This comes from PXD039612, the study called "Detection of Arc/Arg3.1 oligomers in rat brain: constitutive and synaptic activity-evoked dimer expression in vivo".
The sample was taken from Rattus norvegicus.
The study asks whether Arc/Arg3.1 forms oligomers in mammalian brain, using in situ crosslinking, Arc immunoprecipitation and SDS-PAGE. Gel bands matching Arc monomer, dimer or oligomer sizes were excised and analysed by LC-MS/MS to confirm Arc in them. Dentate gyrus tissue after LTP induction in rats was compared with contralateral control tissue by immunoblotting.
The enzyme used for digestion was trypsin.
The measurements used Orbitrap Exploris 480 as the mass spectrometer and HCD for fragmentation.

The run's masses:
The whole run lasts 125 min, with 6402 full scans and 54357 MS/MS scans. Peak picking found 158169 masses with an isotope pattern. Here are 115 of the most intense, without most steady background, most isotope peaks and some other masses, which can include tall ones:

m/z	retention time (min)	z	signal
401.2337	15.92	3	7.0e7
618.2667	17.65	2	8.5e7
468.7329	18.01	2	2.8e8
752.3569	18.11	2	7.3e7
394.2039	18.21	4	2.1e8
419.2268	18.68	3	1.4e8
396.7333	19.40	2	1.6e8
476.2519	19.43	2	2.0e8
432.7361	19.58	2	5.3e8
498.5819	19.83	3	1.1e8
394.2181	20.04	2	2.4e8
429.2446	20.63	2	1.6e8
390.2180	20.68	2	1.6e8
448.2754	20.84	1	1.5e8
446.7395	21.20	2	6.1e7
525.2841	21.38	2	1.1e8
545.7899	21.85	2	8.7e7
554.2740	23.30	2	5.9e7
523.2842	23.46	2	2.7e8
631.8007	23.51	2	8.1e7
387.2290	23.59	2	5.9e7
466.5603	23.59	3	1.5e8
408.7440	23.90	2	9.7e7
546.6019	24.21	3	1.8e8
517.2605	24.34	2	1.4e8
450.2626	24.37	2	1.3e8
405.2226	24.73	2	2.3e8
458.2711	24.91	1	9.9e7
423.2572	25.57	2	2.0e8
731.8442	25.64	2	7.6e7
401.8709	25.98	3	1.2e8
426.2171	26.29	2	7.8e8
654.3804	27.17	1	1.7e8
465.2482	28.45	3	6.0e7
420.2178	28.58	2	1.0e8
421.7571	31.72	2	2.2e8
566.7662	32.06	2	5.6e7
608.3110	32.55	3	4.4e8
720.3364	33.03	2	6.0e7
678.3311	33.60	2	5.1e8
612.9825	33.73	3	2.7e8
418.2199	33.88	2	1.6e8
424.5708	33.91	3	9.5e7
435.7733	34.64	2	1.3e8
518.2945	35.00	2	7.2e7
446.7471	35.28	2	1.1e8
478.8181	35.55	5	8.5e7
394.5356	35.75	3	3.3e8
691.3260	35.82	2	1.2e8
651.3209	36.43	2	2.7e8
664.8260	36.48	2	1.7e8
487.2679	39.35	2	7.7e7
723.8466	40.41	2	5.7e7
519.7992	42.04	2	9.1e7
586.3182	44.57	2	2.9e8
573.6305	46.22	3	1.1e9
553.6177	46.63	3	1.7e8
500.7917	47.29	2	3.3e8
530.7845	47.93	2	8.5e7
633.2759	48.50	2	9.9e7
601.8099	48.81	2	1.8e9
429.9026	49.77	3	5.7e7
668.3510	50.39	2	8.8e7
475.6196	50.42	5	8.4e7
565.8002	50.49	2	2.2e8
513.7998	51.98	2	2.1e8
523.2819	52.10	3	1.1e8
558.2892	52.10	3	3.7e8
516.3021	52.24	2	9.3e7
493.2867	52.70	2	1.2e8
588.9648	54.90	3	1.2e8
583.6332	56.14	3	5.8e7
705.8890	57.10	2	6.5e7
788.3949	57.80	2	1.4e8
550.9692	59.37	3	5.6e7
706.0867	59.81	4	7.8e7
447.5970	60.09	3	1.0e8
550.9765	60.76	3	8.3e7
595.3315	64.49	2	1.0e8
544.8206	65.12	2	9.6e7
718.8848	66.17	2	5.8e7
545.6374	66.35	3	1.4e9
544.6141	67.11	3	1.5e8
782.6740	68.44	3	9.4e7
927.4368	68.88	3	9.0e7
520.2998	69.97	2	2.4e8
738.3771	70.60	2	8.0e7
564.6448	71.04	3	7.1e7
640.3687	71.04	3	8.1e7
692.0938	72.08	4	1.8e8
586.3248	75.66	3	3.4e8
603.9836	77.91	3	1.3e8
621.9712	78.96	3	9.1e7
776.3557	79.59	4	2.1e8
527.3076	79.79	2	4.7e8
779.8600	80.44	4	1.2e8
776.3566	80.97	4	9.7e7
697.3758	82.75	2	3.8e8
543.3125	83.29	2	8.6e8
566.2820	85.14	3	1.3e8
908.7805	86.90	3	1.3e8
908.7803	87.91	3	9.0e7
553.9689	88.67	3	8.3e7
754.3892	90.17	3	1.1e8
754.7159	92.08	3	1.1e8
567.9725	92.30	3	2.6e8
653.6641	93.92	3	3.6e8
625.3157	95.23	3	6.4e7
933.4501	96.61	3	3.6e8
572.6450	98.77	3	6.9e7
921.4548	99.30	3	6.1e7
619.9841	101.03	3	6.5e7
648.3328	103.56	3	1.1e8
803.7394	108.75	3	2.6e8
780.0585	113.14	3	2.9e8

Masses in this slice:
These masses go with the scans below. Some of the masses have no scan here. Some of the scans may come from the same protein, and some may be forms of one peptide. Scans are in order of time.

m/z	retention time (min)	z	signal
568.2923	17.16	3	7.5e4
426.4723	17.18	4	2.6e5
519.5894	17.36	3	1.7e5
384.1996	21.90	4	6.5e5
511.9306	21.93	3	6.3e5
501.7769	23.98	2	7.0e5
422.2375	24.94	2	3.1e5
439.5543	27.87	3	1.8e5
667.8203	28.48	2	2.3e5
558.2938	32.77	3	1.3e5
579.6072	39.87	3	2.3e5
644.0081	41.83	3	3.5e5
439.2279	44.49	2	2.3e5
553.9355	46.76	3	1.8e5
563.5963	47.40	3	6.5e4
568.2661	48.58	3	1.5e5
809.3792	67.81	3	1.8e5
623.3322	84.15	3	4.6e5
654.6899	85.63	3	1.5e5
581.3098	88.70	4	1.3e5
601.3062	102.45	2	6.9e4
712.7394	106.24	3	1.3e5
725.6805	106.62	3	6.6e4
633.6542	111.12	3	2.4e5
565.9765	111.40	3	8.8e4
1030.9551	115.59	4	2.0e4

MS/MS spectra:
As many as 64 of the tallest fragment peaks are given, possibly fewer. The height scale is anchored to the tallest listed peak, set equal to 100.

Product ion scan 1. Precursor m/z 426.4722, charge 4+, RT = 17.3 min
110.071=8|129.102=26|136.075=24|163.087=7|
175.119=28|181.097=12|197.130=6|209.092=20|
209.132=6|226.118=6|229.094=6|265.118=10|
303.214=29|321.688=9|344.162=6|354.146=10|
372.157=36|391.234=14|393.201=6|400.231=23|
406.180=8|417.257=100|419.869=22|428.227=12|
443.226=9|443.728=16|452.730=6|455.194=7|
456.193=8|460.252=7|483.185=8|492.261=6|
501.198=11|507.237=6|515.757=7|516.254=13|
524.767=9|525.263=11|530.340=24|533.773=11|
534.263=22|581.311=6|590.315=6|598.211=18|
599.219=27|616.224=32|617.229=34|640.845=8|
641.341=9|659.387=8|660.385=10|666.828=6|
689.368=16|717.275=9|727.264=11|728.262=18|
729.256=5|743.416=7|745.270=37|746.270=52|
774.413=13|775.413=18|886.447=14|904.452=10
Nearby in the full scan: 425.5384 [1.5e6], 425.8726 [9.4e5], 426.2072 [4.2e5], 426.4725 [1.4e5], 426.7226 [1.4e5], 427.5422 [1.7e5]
Match: NNPPTLEGHHSKPFK
Posterior probability: 90%
Protein: a variant or close relative of Serine/threonine-protein kinase 24 (Stk24, B0LT89)
Labelled peaks:
imm(H)	110.07
y(1)-H2O	129.10
b(2)	229.09
y(3)	391.23
y(8)-H2O^2	460.25
y(13)^3	492.26
y(9)-H2O^2	524.77
y(9)-NH3^2	525.26
y(9)^2	533.77
y(10)-H2O^2	581.31
y(10)^2	590.32
y(11)^2	640.85
y(11)^2 M+1	641.34
y(12)^2	689.37
y(6)	743.42

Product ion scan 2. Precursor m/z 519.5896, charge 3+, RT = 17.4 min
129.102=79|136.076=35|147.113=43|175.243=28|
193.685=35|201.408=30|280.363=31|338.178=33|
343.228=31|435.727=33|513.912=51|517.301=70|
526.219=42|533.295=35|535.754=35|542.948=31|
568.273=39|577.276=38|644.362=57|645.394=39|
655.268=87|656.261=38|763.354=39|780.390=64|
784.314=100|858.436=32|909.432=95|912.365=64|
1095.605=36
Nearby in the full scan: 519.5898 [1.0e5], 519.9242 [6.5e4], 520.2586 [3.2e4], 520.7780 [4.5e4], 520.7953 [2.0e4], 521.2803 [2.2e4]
Match: (pyro)-QREEEEQKLQEK
Posterior probability: 99%
Protein: Zinc finger (CCCH type), RNA binding motif and serine/arginine rich 1 (Zrsr2-ps1, Q5RK33)
Labelled peaks:
y(1)-H2O	129.10
y(1)	147.11
prec-NH3^3	513.91
y(4)	517.30
b(4)	526.22
b(9)-H2O^2	568.27
b(9)^2	577.28
y(5)	645.39
b(5)	655.27
b(6)	784.31
b(7)	912.37

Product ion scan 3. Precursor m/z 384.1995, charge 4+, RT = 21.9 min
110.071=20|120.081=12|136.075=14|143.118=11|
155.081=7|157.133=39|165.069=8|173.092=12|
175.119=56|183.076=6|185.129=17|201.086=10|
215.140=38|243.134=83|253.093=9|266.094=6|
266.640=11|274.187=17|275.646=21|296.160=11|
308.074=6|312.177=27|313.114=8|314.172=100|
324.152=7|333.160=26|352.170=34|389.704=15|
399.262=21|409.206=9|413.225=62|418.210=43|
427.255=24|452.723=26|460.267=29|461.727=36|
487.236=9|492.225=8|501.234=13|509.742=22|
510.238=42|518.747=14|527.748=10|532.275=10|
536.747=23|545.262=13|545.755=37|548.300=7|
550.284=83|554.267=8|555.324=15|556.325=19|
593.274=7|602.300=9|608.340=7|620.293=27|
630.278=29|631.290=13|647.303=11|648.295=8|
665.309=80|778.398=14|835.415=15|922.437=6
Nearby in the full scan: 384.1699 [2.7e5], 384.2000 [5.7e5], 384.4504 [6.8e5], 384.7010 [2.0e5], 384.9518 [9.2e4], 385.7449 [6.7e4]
Match: LEAIANSGLDHTHR
Posterior probability: 99%
Protein: Choline transporter-like protein 1 (Slc44a1, Q8VII6)
Labelled peaks:
imm(H)	110.07
internal-AI-CO	157.13
internal-EA-CO	173.09
y(1)	175.12
internal-EA-H2O	183.08
internal-AI	185.13
internal-EA	201.09
a(2)	215.14
b(2)	243.13
internal-DH	253.09
y(4)-H2O^2	266.64
y(4)^2	275.65
b(3)-H2O	296.16
y(2)	312.18
b(3)	314.17
y(5)-H2O^2	324.15
y(5)^2	333.16
y(6)^2	389.70
a(4)	399.26
y(7)-H2O^2	409.21
y(3)	413.23
y(7)^2	418.21
b(4)	427.26
y(8)-H2O^2	452.72
y(8)^2	461.73
y(9)-H2O^2	509.74
y(9)-NH3^2	510.24
y(9)^2	518.75
y(4)-H2O	532.28
y(10)-H2O^2	545.26
y(10)-NH3^2	545.76
y(4)	550.28
y(10)^2	554.27
y(11)-NH3^2	602.30
y(5)-H2O	647.30
y(5)	665.31
y(6)	778.40
y(7)	835.42

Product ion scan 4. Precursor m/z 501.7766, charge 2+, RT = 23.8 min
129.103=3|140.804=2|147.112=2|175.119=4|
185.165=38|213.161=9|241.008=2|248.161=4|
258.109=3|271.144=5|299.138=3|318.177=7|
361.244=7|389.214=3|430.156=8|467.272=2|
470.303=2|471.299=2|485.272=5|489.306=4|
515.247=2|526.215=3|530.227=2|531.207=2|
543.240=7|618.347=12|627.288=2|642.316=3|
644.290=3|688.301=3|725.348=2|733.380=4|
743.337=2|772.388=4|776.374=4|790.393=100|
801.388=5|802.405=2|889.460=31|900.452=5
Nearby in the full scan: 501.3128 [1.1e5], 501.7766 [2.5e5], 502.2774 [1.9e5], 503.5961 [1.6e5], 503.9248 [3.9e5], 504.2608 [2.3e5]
Match: IVGDEQLTK
Posterior probability: 99%
Protein: Ataxin-10 (Atxn10, Q9ER24)
Labelled peaks:
y(1)-H2O	129.10
y(1)	147.11
a(2)	185.17
b(2)	213.16
y(2)	248.16
internal-EQ	258.11
y(3)	361.24
internal-GDEQ	430.16
y(4)-H2O	471.30
y(4)	489.31
y(5)	618.35
b(6)	642.32
y(6)	733.38
y(7)-H2O	772.39
y(7)	790.39
y(8)	889.46

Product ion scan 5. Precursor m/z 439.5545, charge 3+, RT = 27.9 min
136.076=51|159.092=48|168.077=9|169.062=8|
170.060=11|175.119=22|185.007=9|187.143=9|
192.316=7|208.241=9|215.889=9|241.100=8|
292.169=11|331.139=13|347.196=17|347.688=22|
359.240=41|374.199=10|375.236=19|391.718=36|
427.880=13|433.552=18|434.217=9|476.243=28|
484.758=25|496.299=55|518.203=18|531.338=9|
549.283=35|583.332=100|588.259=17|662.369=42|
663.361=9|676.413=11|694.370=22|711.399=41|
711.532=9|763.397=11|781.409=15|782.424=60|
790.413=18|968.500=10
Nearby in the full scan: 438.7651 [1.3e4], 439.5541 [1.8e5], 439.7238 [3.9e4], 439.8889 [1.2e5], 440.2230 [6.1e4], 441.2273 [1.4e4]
Match: QGYWAQSHALR
Posterior probability: 99%
Protein: TBC1 domain family member 24 (Tbc1d24, A0A0G2K5B0)
Labelled peaks:
imm(Y)	136.08
imm(W)	159.09
b(2)-H2O	168.08
b(2)-NH3	169.06
y(1)	175.12
y(5)^2	292.17
b(3)-H2O	331.14
y(6)-H2O^2	347.20
y(6)-NH3^2	347.69
y(3)	359.24
y(7)^2	391.72
prec-H2O^3	433.55
y(8)-NH3^2	476.24
y(8)^2	484.76
y(4)	496.30
b(4)-NH3	518.20
y(5)	583.33
b(5)-H2O	588.26
y(6)-NH3	694.37
y(6)	711.40
y(7)	782.42
y(8)	968.50

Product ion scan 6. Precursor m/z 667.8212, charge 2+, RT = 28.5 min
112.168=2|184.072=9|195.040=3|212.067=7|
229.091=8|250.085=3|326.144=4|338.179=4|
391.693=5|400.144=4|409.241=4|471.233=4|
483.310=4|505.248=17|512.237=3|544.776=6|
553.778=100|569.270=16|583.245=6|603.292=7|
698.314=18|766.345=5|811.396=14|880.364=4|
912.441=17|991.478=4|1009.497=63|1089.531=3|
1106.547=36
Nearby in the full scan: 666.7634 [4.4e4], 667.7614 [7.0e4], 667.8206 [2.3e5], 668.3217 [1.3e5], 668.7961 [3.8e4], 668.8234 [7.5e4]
Match: NNPPTLEGSYSR
Posterior probability: 99%
Protein: Serine/threonine-protein kinase 24 (Stk24, B0LT89)
Labelled peaks:
b(2)-NH3	212.07
b(2)	229.09
b(3)	326.14
internal-PPTL	409.24
y(9)^2	505.25
y(4)	512.24
y(10)-H2O^2	544.78
y(10)^2	553.78
y(5)	569.27
y(6)	698.31
y(7)	811.40
y(8)	912.44
y(9)-H2O	991.48
y(9)	1009.50
y(10)-NH3	1089.53
y(10)	1106.55

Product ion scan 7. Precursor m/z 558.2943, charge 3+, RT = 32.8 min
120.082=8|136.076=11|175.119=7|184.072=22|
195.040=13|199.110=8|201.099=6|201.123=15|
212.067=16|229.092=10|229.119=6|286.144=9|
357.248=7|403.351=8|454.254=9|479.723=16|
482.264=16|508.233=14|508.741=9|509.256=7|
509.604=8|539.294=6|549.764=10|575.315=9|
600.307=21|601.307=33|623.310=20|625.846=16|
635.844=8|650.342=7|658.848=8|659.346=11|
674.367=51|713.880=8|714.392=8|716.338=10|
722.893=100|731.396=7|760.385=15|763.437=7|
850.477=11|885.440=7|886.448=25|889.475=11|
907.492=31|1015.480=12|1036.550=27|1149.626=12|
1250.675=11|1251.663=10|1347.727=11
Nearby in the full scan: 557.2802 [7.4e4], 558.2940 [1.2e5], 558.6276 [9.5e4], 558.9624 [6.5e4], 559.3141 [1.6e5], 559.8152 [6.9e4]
Compared with scan 6, the neutral mass is about 338.23 Da heavier. Shared peaks include scan 6's b(2). Shifted by that mass: that scan's y(4) to 850.48 (y(7) here), y(5) to 907.49 (y(8) here), y(6) to 1036.55 (y(9) here), y(7) to 1149.63 (y(10) here), y(8) to 1250.68 (y(11) here).
Match: NNPPTLEGSYSRPLK
Posterior probability: 99%
Protein: Serine/threonine-protein kinase 24 (Stk24, B0LT89)
Labelled peaks:
imm(Y)	136.08
internal-PT	199.11
a(2)	201.10
b(2)-NH3	212.07
b(2)	229.09
y(3)	357.25
y(8)^2	454.25
y(13)^3	482.26
y(10)^2	575.32
y(11)^2	625.85
y(12)^2	674.37
y(13)-H2O^2	713.88
y(13)^2	722.89
y(6)	763.44
y(7)	850.48
y(8)	907.49
y(9)	1036.55
y(10)	1149.63
y(11)	1250.68
y(12)	1347.73

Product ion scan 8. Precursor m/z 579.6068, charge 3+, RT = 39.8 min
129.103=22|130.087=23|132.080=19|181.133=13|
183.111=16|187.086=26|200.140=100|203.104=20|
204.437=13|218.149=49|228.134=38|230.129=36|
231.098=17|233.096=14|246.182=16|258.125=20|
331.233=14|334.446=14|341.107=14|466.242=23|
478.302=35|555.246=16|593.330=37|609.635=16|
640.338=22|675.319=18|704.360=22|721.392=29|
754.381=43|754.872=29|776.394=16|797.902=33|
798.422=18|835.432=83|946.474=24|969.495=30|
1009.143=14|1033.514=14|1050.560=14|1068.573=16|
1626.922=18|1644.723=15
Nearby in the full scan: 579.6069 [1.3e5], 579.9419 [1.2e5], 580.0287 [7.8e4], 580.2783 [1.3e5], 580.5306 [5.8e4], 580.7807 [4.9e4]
Match: NLTEDNSQNQDFIAK
Posterior probability: 99%
Protein: Ataxin-10 (Atxn10, Q9ER24)
Labelled peaks:
y(1)-H2O	129.10
y(1)-NH3	130.09
a(2)	200.14
internal-TE-CO	203.10
y(2)	218.15
b(2)	228.13
internal-TE	231.10
y(3)	331.23
y(4)	478.30
b(5)-H2O	555.25
y(5)	593.33
y(6)-NH3	704.36
y(6)	721.39
y(7)	835.43

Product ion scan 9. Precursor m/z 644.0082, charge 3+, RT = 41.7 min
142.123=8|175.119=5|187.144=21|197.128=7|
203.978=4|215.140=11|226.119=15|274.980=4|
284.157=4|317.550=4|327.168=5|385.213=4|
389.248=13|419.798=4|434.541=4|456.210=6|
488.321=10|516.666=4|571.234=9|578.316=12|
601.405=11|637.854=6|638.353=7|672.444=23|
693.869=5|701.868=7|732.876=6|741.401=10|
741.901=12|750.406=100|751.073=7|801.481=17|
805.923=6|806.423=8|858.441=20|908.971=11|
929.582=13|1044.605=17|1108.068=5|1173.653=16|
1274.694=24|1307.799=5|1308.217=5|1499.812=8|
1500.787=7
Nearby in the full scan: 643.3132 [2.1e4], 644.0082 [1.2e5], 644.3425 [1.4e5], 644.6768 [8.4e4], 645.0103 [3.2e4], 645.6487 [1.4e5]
Match: LTSEPQTEDKEALVTIR
Posterior probability: 99%
Protein: Ataxin-10 (Atxn10, Q9ER24)
Labelled peaks:
y(1)	175.12
a(2)	187.14
b(2)-H2O	197.13
b(2)	215.14
internal-PQ	226.12
b(3)-H2O	284.16
internal-PQT	327.17
y(3)	389.25
internal-EPQT	456.21
y(4)	488.32
internal-PQTED	571.23
y(10)-H2O^2	578.32
y(5)	601.41
y(11)^2	637.85
y(11)^2 M+1	638.35
y(6)	672.44
y(13)-H2O^2	741.40
y(13)-NH3^2	741.90
y(13)^2	750.41
y(7)	801.48
y(14)-H2O^2	805.92
y(14)-NH3^2	806.42
y(15)^2	858.44
y(16)^2	908.97
y(8)	929.58
y(9)	1044.61
y(10)	1173.65
y(11)	1274.69
y(13)	1499.81

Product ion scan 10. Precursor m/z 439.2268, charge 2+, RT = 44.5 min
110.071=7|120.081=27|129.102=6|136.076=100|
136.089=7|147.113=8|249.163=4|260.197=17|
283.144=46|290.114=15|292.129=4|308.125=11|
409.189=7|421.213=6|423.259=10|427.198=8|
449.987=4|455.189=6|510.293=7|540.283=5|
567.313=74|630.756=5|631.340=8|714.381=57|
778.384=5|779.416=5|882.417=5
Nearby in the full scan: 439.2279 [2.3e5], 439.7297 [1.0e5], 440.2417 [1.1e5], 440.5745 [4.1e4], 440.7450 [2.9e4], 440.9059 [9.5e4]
Match: YFGSYLK
Posterior probability: 99%
Protein: a variant or close relative of Serine/threonine-protein kinase 24 (Stk24, B0LT89)
Labelled peaks:
imm(F)	120.08
y(1)-H2O	129.10
imm(Y)	136.08
y(1)	147.11
y(2)	260.20
a(2)	283.14
internal-GSY-H2O	290.11
internal-FGS	292.13
internal-GSY	308.13
y(3)	423.26
a(4)	427.20
b(4)	455.19
y(4)	510.29
y(5)	567.31
y(6)	714.38

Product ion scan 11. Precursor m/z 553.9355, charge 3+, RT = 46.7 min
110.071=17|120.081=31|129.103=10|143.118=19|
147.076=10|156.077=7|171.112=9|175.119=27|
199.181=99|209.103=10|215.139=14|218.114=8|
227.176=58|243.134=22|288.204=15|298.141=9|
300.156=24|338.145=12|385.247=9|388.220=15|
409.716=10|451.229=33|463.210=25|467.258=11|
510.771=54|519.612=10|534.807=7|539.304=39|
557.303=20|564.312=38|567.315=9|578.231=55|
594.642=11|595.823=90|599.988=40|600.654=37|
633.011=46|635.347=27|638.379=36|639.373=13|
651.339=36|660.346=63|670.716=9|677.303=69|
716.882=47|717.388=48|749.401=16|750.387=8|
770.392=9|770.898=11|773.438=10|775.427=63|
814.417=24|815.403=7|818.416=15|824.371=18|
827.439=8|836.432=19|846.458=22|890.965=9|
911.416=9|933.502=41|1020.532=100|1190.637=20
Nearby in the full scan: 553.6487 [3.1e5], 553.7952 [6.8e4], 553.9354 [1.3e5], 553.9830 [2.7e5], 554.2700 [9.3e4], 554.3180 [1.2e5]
Match: HAELIANSFVDQC(cam)R
Posterior probability: 99%
Protein: Ataxin-10 (Atxn10, Q9ER24)
Labelled peaks:
imm(H)	110.07
imm(F)	120.08
y(1)	175.12
b(2)	209.10
b(3)	338.15
b(8)-H2O^2	409.72
b(4)	451.23
y(3)	463.21
b(5)	564.31
y(4)	578.23
b(6)	635.35
y(5)	677.30
b(7)	749.40
b(8)-H2O	818.42
y(6)	824.37
b(8)	836.43
y(7)	911.42

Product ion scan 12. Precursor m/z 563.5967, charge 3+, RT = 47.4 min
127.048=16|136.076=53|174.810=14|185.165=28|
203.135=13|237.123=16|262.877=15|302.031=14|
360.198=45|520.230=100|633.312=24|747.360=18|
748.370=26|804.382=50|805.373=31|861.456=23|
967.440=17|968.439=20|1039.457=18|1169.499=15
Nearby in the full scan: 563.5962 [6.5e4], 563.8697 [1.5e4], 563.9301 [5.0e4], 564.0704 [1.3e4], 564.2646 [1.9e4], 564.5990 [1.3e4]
Match: LVSGYDSYGNIC(cam)GQR
Posterior probability: 99%
Protein: Choline transporter-like protein 1 (Slc44a1, Q8VII6)
Labelled peaks:
imm(Y)	136.08
a(2)	185.17
y(3)	360.20
y(4)	520.23
y(5)	633.31
y(6)	747.36
y(7)	804.38
y(8)	967.44
y(8) M+1	968.44
y(10)	1169.50

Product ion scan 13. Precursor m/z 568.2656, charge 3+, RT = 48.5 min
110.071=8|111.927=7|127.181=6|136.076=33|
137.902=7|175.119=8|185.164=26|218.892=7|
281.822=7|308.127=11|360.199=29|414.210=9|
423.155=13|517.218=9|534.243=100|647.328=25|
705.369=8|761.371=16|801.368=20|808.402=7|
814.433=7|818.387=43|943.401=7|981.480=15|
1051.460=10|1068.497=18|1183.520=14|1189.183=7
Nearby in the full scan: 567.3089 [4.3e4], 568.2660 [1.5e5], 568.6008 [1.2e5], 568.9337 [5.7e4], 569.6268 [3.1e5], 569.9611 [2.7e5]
Compared with scan 12, this peptide measures about 14.01 Da heavier. The peaks in common include scan 12's y(3). Moved by the same mass: that scan's y(4) to 534.24, y(5) to 647.33, y(6) to 761.37, y(7) to 818.39, y(10) to 1183.52.
Match: LVSGYDSYGNIC(pam)GQR
Posterior probability: 90%
Protein: Choline transporter-like protein 1 (Slc44a1, Q8VII6)
Labelled peaks:
imm(Y)	136.08
y(1)	175.12
a(2)	185.16
internal-SGY	308.13
y(3)	360.20
y(4)-NH3	517.22
y(4)	534.24
y(5)	647.33
y(6)	761.37
y(7)-NH3	801.37
y(7)	818.39
y(9)-NH3	1051.46
y(9)	1068.50
y(10)	1183.52

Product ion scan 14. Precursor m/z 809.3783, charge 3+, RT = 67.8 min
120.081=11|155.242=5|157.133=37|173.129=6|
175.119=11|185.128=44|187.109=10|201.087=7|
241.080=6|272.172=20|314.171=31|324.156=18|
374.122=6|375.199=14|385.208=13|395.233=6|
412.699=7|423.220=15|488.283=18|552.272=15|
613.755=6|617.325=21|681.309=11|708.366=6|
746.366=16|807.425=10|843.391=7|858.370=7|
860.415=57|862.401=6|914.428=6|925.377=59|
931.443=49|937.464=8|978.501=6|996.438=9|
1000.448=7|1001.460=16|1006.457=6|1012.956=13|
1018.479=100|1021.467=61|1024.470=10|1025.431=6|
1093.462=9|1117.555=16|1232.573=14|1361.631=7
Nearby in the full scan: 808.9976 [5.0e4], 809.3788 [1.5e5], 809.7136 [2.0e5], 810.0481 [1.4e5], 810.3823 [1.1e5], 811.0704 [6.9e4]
Match: ALEAPPEVEEEDVSANEELAER
Posterior probability: 99%
Protein: Zinc finger (CCCH type), RNA binding motif and serine/arginine rich 1 (Zrsr2-ps1, Q5RK33)
Labelled peaks:
a(2)	157.13
y(1)	175.12
b(2)	185.13
internal-VS	187.11
internal-EA	201.09
b(3)	314.17
internal-PPE	324.16
internal-EED	374.12
y(3)	375.20
b(4)	385.21
y(4)	488.28
y(5)	617.33
y(12)^2	681.31
y(6)	746.37
b(8)	807.43
y(7)-NH3	843.39
y(7)	860.42
y(8)-NH3	914.43
y(8)	931.44
y(9)-NH3	1001.46
y(18)-NH3^2	1012.96
y(9)	1018.48
y(18)^2	1021.47
y(10)	1117.56
y(11)	1232.57
y(12)	1361.63

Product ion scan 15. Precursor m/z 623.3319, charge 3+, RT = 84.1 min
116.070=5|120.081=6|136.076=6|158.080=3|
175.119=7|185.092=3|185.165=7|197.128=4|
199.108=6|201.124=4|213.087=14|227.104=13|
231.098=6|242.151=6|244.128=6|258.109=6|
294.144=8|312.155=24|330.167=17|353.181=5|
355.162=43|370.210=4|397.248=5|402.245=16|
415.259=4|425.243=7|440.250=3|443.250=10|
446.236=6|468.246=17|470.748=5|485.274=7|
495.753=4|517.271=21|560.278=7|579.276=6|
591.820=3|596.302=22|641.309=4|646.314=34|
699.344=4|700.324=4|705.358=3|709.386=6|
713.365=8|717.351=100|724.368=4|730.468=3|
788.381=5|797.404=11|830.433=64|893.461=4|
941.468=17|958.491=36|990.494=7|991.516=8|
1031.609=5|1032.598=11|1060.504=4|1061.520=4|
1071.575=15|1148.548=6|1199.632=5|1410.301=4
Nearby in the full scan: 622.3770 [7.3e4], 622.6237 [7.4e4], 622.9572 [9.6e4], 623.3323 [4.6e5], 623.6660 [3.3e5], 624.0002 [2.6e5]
Match: ETVIPEQLQIAEDNLR
Posterior probability: 99%
Protein: Choline transporter-like protein 1 (Slc44a1, Q8VII6)
Labelled peaks:
y(1)	175.12
internal-PE-CO	199.11
internal-TV	201.12
b(2)-H2O	213.09
internal-PE	227.10
b(2)	231.10
internal-QL	242.15
internal-EQ	258.11
b(3)-H2O	312.16
b(3)	330.17
internal-PEQ	355.16
internal-QLQ	370.21
y(3)	402.25
b(4)-H2O	425.24
b(4)	443.25
internal-IPEQ	468.25
y(8)-H2O^2	470.75
y(4)	517.27
internal-PEQLQ	596.30
y(5)	646.31
y(6)-H2O	699.34
y(6)-NH3	700.32
internal-PEQLQI	709.39
y(12)^2	713.37
y(6)	717.35
b(7)	797.40
y(7)	830.43
b(8)-NH3	893.46
y(8)-NH3	941.47
y(8)	958.49
y(9)	1071.58
y(10)	1199.63

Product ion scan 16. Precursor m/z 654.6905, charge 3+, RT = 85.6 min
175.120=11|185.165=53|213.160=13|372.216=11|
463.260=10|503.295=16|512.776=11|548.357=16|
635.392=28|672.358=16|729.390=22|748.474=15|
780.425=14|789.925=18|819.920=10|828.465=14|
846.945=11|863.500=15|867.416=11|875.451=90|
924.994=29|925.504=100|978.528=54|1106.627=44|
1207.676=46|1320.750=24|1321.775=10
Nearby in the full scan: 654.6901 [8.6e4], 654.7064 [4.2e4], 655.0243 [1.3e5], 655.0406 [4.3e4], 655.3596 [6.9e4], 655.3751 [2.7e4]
Against scan 4, the neutral mass is about 959.51 Da heavier. Recurring here: that scan's b(2). Moved by the same mass: scan 4's y(1) to 1106.63 (y(9) here), y(2) to 1207.68 (y(10) here), y(3) to 1320.75 (y(11) here).
Match: IVGDEQLTKDDISIFLR
Posterior probability: 99%
Protein: Ataxin-10 (Atxn10, Q9ER24)
Labelled peaks:
y(1)	175.12
a(2)	185.17
b(2)	213.16
y(4)	548.36
y(5)	635.39
y(6)	748.47
y(13)-H2O^2	780.43
y(14)^2	846.95
y(7)	863.50
y(15)^2	875.45
y(16)^2	924.99
y(8)	978.53
y(9)	1106.63
y(10)	1207.68
y(11)	1320.75

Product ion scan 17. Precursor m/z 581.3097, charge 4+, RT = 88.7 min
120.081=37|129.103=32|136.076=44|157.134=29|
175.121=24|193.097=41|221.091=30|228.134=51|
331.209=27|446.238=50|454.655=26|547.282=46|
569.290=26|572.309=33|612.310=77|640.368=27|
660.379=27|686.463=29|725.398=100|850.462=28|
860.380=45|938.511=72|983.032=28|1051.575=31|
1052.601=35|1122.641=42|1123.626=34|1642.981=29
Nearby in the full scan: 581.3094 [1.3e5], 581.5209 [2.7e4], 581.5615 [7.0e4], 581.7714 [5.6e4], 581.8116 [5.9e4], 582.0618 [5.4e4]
Match: MKDLEENLNIAINVIEAHQK
Posterior probability: 90%
Protein: Ataxin-10 (Atxn10, Q9ER24)
Labelled peaks:
y(1)-H2O	129.10
y(5)	612.31
y(6)	725.40
b(7)	860.38
y(8)	938.51
y(9)	1051.58
y(10)	1122.64

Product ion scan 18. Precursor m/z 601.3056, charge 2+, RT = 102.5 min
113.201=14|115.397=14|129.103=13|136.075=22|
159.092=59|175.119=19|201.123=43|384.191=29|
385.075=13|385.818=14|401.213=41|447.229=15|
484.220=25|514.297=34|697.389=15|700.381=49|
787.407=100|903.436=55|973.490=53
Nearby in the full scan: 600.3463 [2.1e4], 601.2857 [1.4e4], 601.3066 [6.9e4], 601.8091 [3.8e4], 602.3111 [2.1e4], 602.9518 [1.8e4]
Match: DIWSWIPER
Posterior probability: 99%
Protein: TBC1 domain family member 24 (Tbc1d24, A0A0G2K5B0)
Labelled peaks:
imm(W)	159.09
y(1)	175.12
a(2)	201.12
y(3)-NH3	384.19
y(3)	401.21
b(4)-H2O	484.22
y(4)	514.30
y(5)	700.38
y(6)	787.41
y(7)	973.49

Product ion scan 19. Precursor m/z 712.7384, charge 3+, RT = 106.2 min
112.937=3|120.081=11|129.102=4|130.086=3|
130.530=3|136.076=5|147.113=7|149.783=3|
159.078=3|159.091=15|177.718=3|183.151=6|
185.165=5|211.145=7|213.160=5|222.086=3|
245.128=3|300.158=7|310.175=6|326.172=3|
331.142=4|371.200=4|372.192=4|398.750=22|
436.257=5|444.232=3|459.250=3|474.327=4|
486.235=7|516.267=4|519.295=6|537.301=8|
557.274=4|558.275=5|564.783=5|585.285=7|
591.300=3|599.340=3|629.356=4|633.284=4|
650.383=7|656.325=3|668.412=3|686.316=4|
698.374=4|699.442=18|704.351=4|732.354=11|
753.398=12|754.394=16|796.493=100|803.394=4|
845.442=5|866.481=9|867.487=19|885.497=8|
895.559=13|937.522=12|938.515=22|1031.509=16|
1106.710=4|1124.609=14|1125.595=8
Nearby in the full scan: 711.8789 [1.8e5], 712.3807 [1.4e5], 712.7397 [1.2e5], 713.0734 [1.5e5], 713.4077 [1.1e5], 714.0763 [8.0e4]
Match: LVDQEFLADPLVPPQLTIK
Posterior probability: 99%
Protein: NADH-ubiquinone oxidoreductase 75 kDa subunit, mitochondrial (Ndufs1, Q66HF1)
Labelled peaks:
imm(F)	120.08
y(1)-H2O	129.10
y(1)-NH3	130.09
y(1)	147.11
internal-PL-CO	183.15
a(2)	185.17
internal-PL	211.15
b(2)	213.16
b(3)-H2O	310.18
internal-DPL	326.17
y(7)^2	398.75
internal-PPQL	436.26
y(4)	474.33
internal-PPQLT	537.30
b(5)	585.29
internal-PPQLTI	650.38
y(6)	699.44
b(6)	732.35
y(7)	796.49
b(7)	845.44
y(8)	895.56
b(9)	1031.51
Probable second peptide in the scan: ADIWALGC(cam)LLYK/2 at m/z 711.88, with b(3) 300.16, b(4) 486.24, b(5) 557.27, y(6) 753.40, y(7) 866.48, y(8) 937.52

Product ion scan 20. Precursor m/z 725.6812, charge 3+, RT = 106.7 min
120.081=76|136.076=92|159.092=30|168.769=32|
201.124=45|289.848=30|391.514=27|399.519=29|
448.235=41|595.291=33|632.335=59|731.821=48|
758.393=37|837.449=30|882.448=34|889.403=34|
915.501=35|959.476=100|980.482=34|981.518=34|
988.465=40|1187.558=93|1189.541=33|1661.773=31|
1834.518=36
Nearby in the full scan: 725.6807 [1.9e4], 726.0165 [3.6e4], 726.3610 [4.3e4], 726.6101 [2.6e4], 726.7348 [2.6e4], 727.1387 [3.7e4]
Match: none found

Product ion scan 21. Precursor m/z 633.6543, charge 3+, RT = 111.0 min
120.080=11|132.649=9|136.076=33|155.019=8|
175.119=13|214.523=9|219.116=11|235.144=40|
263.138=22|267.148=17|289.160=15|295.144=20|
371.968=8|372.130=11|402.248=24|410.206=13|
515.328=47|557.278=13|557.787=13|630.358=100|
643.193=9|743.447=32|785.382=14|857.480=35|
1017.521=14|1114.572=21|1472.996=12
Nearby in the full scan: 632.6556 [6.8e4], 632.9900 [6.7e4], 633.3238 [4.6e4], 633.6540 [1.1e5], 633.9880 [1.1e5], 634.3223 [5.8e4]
Match: YVFFLDPC(cam)NLDLINR
Posterior probability: 99%
Protein: Choline transporter-like protein 1 (Slc44a1, Q8VII6)
Labelled peaks:
imm(F)	120.08
imm(Y)	136.08
y(1)	175.12
a(2)	235.14
b(2)	263.14
internal-FF-CO	267.15
y(2)	289.16
internal-FF	295.14
internal-PC(cam)N	372.13
y(3)	402.25
b(3)	410.21
y(4)	515.33
b(4)	557.28
y(9)^2	557.79
y(5)	630.36
y(6)	743.45
b(6)	785.38
y(7)	857.48
y(8)	1017.52
y(9)	1114.57

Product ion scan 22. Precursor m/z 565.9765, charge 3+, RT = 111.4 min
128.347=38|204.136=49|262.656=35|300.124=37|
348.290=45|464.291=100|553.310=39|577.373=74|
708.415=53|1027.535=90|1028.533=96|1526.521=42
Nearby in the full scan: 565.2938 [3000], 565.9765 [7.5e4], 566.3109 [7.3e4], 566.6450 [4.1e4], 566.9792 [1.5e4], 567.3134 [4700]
Match: VAAINTVGDFMLFLGK
Posterior probability: 90%
Protein: Choline transporter-like protein 1 (Slc44a1, Q8VII6)
Labelled peaks:
y(2)	204.14
y(4)	464.29
b(6)-NH3	553.31
y(5)	577.37
y(6)	708.42
y(9)	1027.54
y(9) M+1	1028.53

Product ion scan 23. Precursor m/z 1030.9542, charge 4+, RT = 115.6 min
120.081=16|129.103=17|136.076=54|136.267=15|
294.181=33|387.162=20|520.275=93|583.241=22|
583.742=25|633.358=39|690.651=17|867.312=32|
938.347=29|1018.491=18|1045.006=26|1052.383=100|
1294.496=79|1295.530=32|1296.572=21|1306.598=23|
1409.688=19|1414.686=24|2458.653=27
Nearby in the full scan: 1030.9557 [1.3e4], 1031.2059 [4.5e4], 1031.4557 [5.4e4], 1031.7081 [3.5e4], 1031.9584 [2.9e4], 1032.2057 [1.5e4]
Match: RDDYDSDANLEYSEEETYQQFLDFYHDVLPEFK
Posterior probability: 90%
Protein: Zinc finger (CCCH type), RNA binding motif and serine/arginine rich 1 (Zrsr2-ps1, Q5RK33)
Labelled peaks:
imm(F)	120.08
y(1)-H2O	129.10
imm(Y)	136.08
y(2)	294.18
b(3)	387.16
y(4)	520.28
b(10)^2	583.24
b(10)^2 M+1	583.74
y(5)	633.36
b(7)	867.31
b(8)	938.35
y(16)^2	1045.01
b(9)	1052.38
y(11)	1409.69

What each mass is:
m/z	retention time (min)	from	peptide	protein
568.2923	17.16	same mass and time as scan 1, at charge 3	NNPPTLEGHHSKPFK	a variant or close relative of Stk24
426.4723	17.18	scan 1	NNPPTLEGHHSKPFK	a variant or close relative of Stk24
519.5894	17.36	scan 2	(pyro)-QREEEEQKLQEK	Zrsr2-ps1
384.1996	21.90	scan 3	LEAIANSGLDHTHR	Slc44a1
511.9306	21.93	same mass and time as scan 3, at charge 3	LEAIANSGLDHTHR	Slc44a1
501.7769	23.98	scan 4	IVGDEQLTK	Atxn10
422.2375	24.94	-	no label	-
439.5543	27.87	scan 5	QGYWAQSHALR	Tbc1d24
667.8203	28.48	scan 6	NNPPTLEGSYSR	Stk24
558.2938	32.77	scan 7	NNPPTLEGSYSRPLK	Stk24
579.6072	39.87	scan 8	NLTEDNSQNQDFIAK	Atxn10
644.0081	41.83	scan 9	LTSEPQTEDKEALVTIR	Atxn10
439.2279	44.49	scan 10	YFGSYLK	a variant or close relative of Stk24
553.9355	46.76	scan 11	HAELIANSFVDQC(cam)R	Atxn10
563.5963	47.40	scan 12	LVSGYDSYGNIC(cam)GQR	Slc44a1
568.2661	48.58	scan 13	LVSGYDSYGNIC(pam)GQR	Slc44a1
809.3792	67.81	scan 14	ALEAPPEVEEEDVSANEELAER	Zrsr2-ps1
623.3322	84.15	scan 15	ETVIPEQLQIAEDNLR	Slc44a1
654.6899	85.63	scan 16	IVGDEQLTKDDISIFLR	Atxn10
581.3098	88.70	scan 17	MKDLEENLNIAINVIEAHQK	Atxn10
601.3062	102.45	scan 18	DIWSWIPER	Tbc1d24
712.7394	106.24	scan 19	LVDQEFLADPLVPPQLTIK	Ndufs1
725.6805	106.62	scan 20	no label	-
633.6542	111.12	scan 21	YVFFLDPC(cam)NLDLINR	Slc44a1
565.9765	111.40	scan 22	VAAINTVGDFMLFLGK	Slc44a1
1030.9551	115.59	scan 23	RDDYDSDANLEYSEEETYQQFLDFYHDVLPEFK	Zrsr2-ps1

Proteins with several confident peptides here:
- Scans 1, 6, 7 and 10: 4 peptides of Serine/threonine-protein kinase 24 (Stk24, B0LT89) or of its close relatives.
- Scans 2, 14 and 23: 3 peptides of Zinc finger (CCCH type), RNA binding motif and serine/arginine rich 1 (Zrsr2-ps1, Q5RK33). These scans cover residues 38-59, 115-126 and 208-240 of its 428 residues.
- Scans 3, 12, 13, 15, 21 and 22: 5 peptides of Choline transporter-like protein 1 (Slc44a1, Q8VII6). These scans cover residues 57-71, 75-88, 90-104, 271-286 and 528-543 of its 656 residues.
- Scans 4, 8, 9, 11, 16 and 17: 6 peptides of Ataxin-10 (Atxn10, Q9ER24). These scans cover residues 190-209, 254-284, 289-305 and 424-438 of its 475 residues.
- Scans 5 and 18: 2 peptides of TBC1 domain family member 24 (Tbc1d24, A0A0G2K5B0). These scans cover residues 41-51 and 352-360 of its 562 residues.